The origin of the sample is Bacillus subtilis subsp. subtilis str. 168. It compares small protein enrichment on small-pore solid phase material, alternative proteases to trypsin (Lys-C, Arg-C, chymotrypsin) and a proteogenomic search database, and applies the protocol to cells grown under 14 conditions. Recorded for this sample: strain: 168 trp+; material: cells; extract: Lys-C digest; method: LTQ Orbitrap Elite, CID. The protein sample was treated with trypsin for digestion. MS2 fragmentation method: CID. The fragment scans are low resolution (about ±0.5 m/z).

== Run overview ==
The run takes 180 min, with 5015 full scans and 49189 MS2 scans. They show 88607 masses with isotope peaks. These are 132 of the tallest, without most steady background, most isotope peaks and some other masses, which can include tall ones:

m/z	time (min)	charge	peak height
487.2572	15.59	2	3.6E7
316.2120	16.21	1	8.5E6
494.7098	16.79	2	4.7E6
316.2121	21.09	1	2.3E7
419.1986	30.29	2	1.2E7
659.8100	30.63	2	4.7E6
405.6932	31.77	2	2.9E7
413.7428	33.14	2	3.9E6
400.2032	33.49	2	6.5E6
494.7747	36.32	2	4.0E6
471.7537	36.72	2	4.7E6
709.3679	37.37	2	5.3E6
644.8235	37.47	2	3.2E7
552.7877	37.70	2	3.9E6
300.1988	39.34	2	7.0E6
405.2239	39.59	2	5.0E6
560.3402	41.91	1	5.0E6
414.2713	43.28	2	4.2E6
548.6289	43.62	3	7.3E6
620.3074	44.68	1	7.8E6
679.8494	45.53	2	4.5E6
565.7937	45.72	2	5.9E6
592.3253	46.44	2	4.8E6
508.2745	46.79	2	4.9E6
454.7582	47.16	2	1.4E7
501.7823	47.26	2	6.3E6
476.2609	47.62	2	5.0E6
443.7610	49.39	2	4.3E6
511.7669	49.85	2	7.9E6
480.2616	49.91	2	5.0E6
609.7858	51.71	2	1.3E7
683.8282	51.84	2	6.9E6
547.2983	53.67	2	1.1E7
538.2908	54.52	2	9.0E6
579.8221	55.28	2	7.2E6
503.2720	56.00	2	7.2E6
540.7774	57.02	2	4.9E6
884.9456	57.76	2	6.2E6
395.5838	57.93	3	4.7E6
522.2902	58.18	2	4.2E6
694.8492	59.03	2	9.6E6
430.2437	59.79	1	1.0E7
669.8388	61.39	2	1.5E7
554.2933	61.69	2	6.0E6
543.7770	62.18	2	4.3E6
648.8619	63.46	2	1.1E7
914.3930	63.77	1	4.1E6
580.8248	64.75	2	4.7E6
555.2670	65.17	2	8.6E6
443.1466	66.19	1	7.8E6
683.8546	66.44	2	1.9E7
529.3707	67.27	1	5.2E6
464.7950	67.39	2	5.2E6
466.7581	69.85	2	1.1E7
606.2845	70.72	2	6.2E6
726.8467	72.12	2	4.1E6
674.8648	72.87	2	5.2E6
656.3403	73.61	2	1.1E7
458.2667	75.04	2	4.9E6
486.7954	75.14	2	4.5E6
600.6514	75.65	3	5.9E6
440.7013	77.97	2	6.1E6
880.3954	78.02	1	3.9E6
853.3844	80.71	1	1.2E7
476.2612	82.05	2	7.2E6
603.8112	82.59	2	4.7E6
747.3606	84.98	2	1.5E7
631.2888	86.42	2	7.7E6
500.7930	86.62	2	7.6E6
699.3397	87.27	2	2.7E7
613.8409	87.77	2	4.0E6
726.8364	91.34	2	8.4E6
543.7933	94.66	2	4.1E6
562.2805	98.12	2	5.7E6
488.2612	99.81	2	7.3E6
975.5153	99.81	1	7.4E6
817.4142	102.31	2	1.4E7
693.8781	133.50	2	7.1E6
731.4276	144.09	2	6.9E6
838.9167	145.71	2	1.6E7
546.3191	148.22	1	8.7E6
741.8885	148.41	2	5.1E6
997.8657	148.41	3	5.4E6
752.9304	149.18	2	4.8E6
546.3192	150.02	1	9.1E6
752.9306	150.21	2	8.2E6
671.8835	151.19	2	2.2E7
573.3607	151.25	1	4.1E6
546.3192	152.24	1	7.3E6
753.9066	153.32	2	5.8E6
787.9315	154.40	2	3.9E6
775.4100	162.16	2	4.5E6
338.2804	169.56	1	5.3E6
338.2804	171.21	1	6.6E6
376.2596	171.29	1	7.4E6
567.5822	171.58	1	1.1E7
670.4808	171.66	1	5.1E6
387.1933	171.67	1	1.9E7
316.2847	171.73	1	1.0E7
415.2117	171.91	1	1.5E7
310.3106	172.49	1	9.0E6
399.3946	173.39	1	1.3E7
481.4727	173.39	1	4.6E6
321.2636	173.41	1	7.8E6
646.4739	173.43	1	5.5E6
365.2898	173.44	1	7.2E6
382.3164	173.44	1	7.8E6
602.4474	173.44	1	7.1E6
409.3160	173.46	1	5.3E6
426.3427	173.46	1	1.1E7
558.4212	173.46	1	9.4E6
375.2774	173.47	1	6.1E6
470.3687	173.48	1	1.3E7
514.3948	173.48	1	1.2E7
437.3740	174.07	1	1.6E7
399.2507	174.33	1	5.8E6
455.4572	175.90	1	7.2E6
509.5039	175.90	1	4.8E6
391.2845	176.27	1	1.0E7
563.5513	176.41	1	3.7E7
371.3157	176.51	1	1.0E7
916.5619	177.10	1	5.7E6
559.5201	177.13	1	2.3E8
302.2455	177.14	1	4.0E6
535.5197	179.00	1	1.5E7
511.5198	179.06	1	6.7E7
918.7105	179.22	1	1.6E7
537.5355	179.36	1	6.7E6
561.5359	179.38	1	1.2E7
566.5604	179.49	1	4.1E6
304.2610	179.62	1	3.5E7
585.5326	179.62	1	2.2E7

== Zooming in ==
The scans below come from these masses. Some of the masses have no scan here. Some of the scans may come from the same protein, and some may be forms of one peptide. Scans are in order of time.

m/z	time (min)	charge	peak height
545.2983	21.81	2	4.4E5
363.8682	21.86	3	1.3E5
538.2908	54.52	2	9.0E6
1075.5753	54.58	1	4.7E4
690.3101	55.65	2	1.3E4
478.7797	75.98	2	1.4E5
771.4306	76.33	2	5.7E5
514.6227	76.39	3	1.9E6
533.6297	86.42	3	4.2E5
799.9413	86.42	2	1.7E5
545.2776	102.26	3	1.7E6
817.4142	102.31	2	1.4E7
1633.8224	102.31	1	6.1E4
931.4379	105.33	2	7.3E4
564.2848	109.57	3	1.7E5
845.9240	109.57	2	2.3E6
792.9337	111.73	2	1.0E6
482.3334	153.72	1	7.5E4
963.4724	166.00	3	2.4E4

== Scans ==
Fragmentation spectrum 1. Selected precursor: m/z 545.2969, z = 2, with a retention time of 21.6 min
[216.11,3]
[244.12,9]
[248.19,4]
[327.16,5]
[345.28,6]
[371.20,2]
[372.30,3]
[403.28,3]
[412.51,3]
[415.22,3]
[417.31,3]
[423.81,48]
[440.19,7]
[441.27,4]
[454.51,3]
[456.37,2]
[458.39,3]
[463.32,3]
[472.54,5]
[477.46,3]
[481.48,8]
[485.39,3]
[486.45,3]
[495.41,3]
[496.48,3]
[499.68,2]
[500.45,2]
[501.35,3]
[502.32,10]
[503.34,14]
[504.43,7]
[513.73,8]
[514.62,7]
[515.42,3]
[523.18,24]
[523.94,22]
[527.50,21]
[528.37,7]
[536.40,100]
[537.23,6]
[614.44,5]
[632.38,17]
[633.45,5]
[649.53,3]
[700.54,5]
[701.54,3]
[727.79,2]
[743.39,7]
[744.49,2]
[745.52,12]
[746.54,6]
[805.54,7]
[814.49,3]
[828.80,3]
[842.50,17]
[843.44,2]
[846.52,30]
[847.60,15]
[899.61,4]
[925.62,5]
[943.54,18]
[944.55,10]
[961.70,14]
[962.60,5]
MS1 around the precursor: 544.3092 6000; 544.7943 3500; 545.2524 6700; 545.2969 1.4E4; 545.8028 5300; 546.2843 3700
Best hit: [Carbamidomethyl]-ADTLERVTK (85%); or something else (15%)
Source protein: Acyl carrier protein (acpA, P80643)
Labelled peaks:
216.11 a2
244.12 b2
248.19 y2
327.16 b3-H2O
345.28 b3
423.81 y7²⁺
440.19 b4-H2O
458.39 b4
485.39 y4-H2O
503.34 y4
536.40 precursor-H2O²⁺
614.44 y5-H2O
632.38 y5
633.45 y5 isotope
743.39 b6
744.49 b6 isotope
745.52 y6
746.54 y6 isotope
814.49 a7
842.50 b7
843.44 b7 isotope
846.52 y7
847.60 y7 isotope
943.54 b8
961.70 y8
962.60 y8 isotope

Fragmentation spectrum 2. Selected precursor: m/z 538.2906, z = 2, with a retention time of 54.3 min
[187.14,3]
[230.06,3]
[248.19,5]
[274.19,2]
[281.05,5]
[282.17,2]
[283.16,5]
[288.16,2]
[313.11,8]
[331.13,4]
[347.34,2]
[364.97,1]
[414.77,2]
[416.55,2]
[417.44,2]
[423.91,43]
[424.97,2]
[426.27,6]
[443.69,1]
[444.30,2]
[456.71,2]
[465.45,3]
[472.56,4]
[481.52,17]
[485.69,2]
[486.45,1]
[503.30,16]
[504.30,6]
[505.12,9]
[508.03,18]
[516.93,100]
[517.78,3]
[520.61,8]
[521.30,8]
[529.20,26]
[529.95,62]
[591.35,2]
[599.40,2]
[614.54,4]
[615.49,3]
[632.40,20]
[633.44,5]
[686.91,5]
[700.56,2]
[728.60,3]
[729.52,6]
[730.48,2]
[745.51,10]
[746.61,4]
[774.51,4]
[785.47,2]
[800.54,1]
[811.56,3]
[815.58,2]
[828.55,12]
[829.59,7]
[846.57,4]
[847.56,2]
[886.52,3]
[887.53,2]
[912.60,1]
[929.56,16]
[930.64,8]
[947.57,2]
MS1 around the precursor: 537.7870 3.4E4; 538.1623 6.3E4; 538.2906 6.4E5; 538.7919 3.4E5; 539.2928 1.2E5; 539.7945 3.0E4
Against scan 1, this peptide measures about 14.01 Da lighter. The peaks in common include that scan's y2, y4, y5, y6, y7 and y7²⁺. Moved by the same mass: that scan's b2 to 230.06, b3 to 331.13, b4 to 444.30, b6 to 729.52, b8 to 929.56.
Best hit: [Carbamyl]-ADTLERVTK (90%)
Source protein: Acyl carrier protein (acpA, P80643)
Labelled peaks:
230.06 b2
248.19 y2
313.11 b3-H2O
331.13 b3
347.34 y3
423.91 y7²⁺
426.27 b4-H2O
444.30 b4
481.52 y8²⁺
503.30 y4
504.30 y4 isotope
529.20 precursor-H2O²⁺
632.40 y5
633.44 y5 isotope
729.52 b6
730.48 b6 isotope
745.51 y6
746.61 y6 isotope
828.55 b7 or y7-H2O
846.57 y7
847.56 y7 isotope
929.56 b8
930.64 b8 isotope

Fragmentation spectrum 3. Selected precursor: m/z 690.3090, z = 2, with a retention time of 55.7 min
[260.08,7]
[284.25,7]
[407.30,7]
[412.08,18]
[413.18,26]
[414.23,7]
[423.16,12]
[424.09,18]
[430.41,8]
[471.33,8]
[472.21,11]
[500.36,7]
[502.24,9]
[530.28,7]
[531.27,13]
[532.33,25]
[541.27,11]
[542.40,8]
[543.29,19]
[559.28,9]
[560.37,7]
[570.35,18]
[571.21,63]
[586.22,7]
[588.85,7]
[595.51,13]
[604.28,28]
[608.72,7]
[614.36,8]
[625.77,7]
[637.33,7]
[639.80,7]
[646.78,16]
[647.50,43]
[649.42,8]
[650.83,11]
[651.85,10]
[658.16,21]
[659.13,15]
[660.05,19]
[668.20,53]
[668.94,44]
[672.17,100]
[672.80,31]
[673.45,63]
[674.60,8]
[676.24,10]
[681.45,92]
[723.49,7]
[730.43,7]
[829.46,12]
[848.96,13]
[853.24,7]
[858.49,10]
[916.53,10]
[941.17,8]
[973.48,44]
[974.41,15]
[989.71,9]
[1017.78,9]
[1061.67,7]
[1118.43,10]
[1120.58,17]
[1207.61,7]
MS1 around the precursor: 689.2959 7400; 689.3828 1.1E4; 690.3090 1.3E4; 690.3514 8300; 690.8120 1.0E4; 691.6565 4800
Best hit: TASFGSGDYSYPK (99%)
Source protein: a variant or close relative of Probable flavodoxin 1 (ykuN, O34737)
Labelled peaks:
260.08 b3
604.28 y11²⁺
639.80 y12²⁺
681.45 precursor-H2O²⁺
723.49 b8
829.46 y7
916.53 y8
973.48 y9
974.41 y9 isotope
1118.43 b11-H2O
1120.58 y10
1207.61 y11

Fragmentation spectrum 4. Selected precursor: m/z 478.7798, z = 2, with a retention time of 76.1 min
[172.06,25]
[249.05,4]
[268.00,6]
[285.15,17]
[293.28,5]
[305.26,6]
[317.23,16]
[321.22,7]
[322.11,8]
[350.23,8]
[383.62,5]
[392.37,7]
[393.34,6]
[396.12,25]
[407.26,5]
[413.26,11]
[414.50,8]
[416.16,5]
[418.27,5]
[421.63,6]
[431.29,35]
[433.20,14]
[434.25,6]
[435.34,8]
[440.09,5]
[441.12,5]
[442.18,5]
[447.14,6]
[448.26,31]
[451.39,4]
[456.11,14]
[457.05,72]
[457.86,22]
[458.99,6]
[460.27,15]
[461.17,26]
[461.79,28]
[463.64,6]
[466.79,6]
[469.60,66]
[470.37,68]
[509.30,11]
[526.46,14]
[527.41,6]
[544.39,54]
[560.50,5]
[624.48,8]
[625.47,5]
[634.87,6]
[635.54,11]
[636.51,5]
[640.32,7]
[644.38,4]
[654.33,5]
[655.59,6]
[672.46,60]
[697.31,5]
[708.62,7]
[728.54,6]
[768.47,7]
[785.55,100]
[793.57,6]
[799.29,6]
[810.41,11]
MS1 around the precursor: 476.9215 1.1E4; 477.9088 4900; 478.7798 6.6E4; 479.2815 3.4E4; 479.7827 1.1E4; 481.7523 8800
Best hit: [Carbamyl]-QIQLNGLK (85%); or something else (15%)
Source protein: Probable flavodoxin 1 (ykuN, O34737)
Labelled peaks:
172.06 b1
285.15 b2
317.23 y3
396.12 b3-NH3
413.26 b3
431.29 y4
469.60 precursor-H2O²⁺
509.30 b4-NH3
544.39 y5
640.32 b5
672.46 y6
697.31 b6
768.47 y7-NH3
785.55 y7
810.41 b7

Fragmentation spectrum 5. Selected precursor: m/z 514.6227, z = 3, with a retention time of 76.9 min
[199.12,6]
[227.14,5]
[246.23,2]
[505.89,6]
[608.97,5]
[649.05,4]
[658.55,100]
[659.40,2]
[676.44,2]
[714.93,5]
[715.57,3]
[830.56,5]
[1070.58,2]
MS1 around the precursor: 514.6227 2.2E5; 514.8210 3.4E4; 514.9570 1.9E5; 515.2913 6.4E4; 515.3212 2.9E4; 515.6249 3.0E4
Best hit: IIVDRLGVDEADVK (90%)
Source protein: Acyl carrier protein (acpA, P80643)
Labelled peaks:
199.12 a2
227.14 b2
246.23 y2
608.97 y11²⁺
649.05 b12²⁺
658.55 y12²⁺
676.44 y6
714.93 y13²⁺

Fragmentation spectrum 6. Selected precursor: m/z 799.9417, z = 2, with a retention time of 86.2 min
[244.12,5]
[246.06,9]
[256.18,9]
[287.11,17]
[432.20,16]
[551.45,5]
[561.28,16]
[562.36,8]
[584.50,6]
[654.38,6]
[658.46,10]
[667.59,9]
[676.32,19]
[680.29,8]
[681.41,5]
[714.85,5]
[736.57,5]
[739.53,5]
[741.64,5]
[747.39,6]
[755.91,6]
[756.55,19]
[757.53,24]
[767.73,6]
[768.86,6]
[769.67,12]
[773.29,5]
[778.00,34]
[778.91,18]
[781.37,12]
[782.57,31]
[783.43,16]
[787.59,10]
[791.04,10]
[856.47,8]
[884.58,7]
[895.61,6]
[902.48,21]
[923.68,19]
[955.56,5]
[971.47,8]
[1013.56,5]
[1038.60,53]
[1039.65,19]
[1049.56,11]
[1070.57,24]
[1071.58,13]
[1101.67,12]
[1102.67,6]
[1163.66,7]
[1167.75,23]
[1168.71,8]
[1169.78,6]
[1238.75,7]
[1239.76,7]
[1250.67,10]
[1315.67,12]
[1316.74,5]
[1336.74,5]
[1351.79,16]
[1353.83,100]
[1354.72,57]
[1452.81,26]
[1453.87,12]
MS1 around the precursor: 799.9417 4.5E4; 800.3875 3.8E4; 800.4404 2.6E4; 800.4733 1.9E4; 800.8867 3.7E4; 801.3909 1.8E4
Relative to scan 5, this peptide measures about 57.02 Da heavier. Recurring here: scan 5's y2, y6 and y13²⁺.
Best hit: [Carbamidomethyl]-IIVDRLGVDEADVK (85%); or something else (15%)
Source protein: Acyl carrier protein (acpA, P80643)
Labelled peaks:
246.06 y2
256.18 a2
432.20 y4
551.45 y10²⁺
561.28 y5
562.36 y5 isotope
584.50 b10²⁺
654.38 b5
658.46 y12²⁺ or y6-H2O
676.32 y6
714.85 y13²⁺
739.53 a6
767.73 b6
791.04 precursor-H2O²⁺
895.61 a8
923.68 b8
1038.60 b9
1039.65 b9 isotope
1101.67 y10
1102.67 y10 isotope
1167.75 b10
1168.71 b10 isotope
1238.75 b11
1239.76 b11 isotope
1315.67 y12
1316.74 y12 isotope
1336.74 b12-NH3
1353.83 b12
1354.72 b12 isotope
1452.81 b13
1453.87 b13 isotope

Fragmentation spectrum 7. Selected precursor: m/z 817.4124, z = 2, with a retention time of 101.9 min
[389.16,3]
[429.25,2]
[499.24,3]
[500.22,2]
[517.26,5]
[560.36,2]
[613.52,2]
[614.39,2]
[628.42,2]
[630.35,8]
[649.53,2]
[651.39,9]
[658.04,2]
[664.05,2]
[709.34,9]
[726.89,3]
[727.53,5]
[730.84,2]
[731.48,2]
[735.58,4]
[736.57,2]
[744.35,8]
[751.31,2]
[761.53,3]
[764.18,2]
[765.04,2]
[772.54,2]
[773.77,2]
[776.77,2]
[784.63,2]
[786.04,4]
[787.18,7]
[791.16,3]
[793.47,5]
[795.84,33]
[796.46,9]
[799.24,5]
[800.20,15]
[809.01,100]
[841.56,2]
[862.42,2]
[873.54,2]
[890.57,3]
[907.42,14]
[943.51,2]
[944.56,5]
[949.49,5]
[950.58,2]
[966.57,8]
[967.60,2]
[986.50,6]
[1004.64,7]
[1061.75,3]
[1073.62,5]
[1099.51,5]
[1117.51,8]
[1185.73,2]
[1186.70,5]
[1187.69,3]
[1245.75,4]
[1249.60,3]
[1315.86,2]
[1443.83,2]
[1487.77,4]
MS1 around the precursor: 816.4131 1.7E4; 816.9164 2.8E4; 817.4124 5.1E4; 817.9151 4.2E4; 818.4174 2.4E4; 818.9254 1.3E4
Best hit: IATVGDAVNYIQNQQ (99%)
Source protein: Acyl carrier protein (acpA, P80643)
Labelled peaks:
389.16 y3
499.24 y4-H2O
517.26 y4
628.42 b7
630.35 y5
709.34 b8-H2O
727.53 b8
793.47 y6
841.56 b9
890.57 y7-NH3
907.42 y7
986.50 b10-H2O
1004.64 b10
1099.51 b11-H2O
1117.51 b11
1245.75 b12
1249.60 y11
1487.77 b14

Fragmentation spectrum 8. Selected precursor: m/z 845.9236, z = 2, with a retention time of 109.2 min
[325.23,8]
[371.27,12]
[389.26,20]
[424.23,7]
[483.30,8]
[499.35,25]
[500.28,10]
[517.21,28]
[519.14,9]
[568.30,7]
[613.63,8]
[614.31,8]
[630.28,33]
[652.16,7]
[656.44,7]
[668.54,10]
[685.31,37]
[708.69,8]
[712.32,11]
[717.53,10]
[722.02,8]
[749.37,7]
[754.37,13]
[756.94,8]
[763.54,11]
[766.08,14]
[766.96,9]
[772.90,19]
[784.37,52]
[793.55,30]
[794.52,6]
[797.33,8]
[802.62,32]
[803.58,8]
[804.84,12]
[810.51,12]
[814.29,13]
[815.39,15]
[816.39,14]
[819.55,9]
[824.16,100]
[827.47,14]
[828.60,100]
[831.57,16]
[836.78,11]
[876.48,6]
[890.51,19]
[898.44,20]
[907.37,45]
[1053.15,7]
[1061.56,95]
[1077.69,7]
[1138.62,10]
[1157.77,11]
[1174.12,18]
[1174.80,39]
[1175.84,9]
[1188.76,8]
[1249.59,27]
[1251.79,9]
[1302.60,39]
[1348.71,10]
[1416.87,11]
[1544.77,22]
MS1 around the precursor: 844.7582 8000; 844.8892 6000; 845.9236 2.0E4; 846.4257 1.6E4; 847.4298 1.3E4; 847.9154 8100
Against scan 7, the neutral mass is about 57.02 Da heavier. Shared peaks include that scan's y3, y4, y5, y6, y7 and y11. Shifted by that mass: that scan's b7 to 685.31, b8 to 784.37, b9 to 898.44, b10 to 1061.56, b12 to 1302.60.
Best hit: [Carbamidomethyl]-IATVGDAVNYIQNQQ (70%); or something else (30%)
Source protein: Acyl carrier protein (acpA, P80643), if the peptide is right
Labelled peaks:
325.23 b3-H2O
389.26 y3
424.23 b4-H2O
499.35 b5
500.28 b5 isotope
517.21 y4
614.31 b6
630.28 y5
685.31 b7
784.37 b8
793.55 y6
794.52 y6 isotope
836.78 precursor-H2O²⁺
898.44 b9
907.37 y7
1061.56 b10
1077.69 y9
1249.59 y11
1302.60 b12
1348.71 y12
1544.77 b14

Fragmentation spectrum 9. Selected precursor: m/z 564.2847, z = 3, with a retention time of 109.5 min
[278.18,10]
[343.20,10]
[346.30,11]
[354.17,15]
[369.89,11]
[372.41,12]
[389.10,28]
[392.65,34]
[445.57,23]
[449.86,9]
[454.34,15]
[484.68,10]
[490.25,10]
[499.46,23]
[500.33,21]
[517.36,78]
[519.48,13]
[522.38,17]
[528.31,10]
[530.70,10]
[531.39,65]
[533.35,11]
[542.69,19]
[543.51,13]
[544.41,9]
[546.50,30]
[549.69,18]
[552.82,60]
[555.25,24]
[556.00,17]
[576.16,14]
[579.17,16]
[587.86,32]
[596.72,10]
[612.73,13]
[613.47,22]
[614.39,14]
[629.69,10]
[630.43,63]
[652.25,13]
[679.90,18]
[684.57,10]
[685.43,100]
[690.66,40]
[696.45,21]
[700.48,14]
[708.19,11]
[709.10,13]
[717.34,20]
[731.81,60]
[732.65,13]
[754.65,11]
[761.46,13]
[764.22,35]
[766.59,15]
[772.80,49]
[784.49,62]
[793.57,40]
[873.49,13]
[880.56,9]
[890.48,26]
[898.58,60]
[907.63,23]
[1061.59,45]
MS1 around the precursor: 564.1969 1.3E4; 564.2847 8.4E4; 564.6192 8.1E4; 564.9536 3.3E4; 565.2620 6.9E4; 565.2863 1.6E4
Compared with scan 7, the neutral mass is about 57.02 Da heavier. Shared peaks include scan 7's y4, y5, y6 and y7. Moved by the same mass: scan 7's b7 to 685.43, b8 to 784.49, b9 to 898.58, b10 to 1061.59.
Best hit: [Carbamidomethyl]-IATVGDAVNYIQNQQ (65%); or something else (35%)
Source protein: Acyl carrier protein (acpA, P80643), if the peptide is right
Labelled peaks:
343.20 b7²⁺ or b3
392.65 b8²⁺
449.86 b9²⁺
499.46 b5
517.36 y4
522.38 b10-H2O²⁺
531.39 b10²⁺
587.86 b11²⁺
630.43 y5
685.43 b7
709.10 b13²⁺
764.22 b14-H2O²⁺
772.80 b14²⁺
784.49 b8
793.57 y6
880.56 b9-H2O
890.48 y7-NH3
898.58 b9
907.63 y7
1061.59 b10

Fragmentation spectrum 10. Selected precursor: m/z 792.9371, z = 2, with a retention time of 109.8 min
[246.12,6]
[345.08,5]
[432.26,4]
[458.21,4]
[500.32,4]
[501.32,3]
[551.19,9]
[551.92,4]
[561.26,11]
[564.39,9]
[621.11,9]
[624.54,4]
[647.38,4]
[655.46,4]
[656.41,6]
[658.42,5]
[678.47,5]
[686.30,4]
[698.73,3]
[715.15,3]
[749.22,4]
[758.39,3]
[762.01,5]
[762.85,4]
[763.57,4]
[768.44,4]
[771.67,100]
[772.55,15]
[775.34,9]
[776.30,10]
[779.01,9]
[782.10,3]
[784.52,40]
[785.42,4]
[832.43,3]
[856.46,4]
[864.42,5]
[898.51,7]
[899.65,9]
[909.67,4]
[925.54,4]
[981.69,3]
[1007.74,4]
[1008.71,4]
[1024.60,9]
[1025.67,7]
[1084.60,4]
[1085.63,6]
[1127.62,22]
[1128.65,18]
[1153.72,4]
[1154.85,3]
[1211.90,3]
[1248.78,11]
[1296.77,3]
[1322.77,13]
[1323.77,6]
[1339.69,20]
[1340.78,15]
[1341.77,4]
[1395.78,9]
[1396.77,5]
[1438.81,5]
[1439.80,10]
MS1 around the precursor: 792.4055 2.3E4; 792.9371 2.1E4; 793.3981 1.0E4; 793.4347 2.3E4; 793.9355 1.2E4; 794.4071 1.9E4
Against scan 6, the neutral mass is about 14.01 Da lighter. Shared peaks include scan 6's y2, y4, y5 and y10²⁺. Moved by the same mass: scan 6's b8 to 909.67, b9 to 1024.60, b10 to 1153.72, b12 to 1339.69, b13 to 1438.81.
Best hit: [Carbamyl]-IIVDRLGVDEADVK (85%); or something else (15%)
Source protein: Acyl carrier protein (acpA, P80643)
Labelled peaks:
246.12 y2
432.26 y4
551.19 y10²⁺
561.26 y5
758.39 y7-NH3
775.34 y7
832.43 y8
909.67 b8
1024.60 b9
1025.67 b9 isotope
1084.60 y10-NH3
1153.72 b10
1322.77 b12-NH3
1323.77 b12-NH3 isotope
1339.69 b12
1340.78 b12 isotope
1438.81 b13

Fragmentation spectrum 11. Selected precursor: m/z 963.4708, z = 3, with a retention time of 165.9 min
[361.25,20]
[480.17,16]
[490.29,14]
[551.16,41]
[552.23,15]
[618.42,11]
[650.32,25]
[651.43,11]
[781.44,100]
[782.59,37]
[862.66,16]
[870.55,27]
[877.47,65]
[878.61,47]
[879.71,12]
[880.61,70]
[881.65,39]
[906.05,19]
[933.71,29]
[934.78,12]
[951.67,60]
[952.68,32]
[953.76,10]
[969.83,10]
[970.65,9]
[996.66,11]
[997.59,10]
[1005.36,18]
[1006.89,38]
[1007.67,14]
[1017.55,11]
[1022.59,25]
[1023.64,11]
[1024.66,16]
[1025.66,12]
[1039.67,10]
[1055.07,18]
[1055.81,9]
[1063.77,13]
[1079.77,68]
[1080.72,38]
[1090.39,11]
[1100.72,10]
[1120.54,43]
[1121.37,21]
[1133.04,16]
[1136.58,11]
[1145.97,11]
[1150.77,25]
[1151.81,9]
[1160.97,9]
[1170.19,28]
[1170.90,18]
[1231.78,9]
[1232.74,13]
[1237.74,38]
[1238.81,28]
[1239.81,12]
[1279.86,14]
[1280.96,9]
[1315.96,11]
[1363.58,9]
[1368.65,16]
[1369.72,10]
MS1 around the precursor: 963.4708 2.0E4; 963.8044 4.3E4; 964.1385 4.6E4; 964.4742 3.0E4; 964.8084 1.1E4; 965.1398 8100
Best hit: [Carbamyl]-FC[Carbamidomethyl]EAVNLFNVMLQEAGAAVYQETLK (90%)
Source protein: Probable flavodoxin 1 (ykuN, O34737)
Labelled peaks:
361.25 y3
480.17 b3
490.29 y4
551.16 b4
552.23 b4 isotope
618.42 y5
650.32 b5
651.43 b5 isotope
781.44 y6
782.59 y6 isotope
877.47 b7
878.61 b7 isotope
880.61 y7
881.65 y7 isotope
951.67 y8
952.68 y8 isotope
969.83 b17²⁺
1005.36 b18²⁺
1006.89 y18²⁺
1022.59 y9
1023.64 y9 isotope
1024.66 b8
1025.66 b8 isotope
1079.77 y10
1080.72 y10 isotope
1120.54 y20²⁺ or b9-H2O
1150.77 y11
1151.81 y11 isotope
1237.74 b10
1238.81 b10 isotope
1279.86 y12
1280.96 y12 isotope
1368.65 b11
1369.72 b11 isotope

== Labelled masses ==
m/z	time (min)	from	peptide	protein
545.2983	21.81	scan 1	[Carbamidomethyl]-ADTLERVTK	acpA
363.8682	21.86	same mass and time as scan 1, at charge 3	[Carbamidomethyl]-ADTLERVTK	acpA
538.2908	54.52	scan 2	[Carbamyl]-ADTLERVTK	acpA
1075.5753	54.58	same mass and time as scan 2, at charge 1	[Carbamyl]-ADTLERVTK	acpA
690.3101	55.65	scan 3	TASFGSGDYSYPK	a variant or close relative of ykuN
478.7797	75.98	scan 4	[Carbamyl]-QIQLNGLK	ykuN
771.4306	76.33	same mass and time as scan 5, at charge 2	IIVDRLGVDEADVK	acpA
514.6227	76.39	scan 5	IIVDRLGVDEADVK	acpA
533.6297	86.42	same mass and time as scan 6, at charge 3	[Carbamidomethyl]-IIVDRLGVDEADVK	acpA
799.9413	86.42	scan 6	[Carbamidomethyl]-IIVDRLGVDEADVK	acpA
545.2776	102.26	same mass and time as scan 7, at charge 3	IATVGDAVNYIQNQQ	acpA
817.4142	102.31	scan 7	IATVGDAVNYIQNQQ	acpA
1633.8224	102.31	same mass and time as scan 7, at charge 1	IATVGDAVNYIQNQQ	acpA
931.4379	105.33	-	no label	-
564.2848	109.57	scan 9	[Carbamidomethyl]-IATVGDAVNYIQNQQ (uncertain)	acpA, if the peptide is right
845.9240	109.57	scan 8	[Carbamidomethyl]-IATVGDAVNYIQNQQ (uncertain)	acpA, if the peptide is right
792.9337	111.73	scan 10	[Carbamyl]-IIVDRLGVDEADVK	acpA
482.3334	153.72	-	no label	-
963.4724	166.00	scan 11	[Carbamyl]-FC[Carbamidomethyl]EAVNLFNVMLQEAGAAVYQETLK	ykuN

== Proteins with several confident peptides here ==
- Scans 1, 2, 5, 6, 7 and 10: 3 peptides of Acyl carrier protein (acpA, P80643). These scans cover residues 2-24 and 63-77 of its 77 residues. Scans 8 and 9 may belong here too.
- Scans 3, 4 and 11: 3 peptides of Probable flavodoxin 1 (ykuN, O34737) or of its close relatives.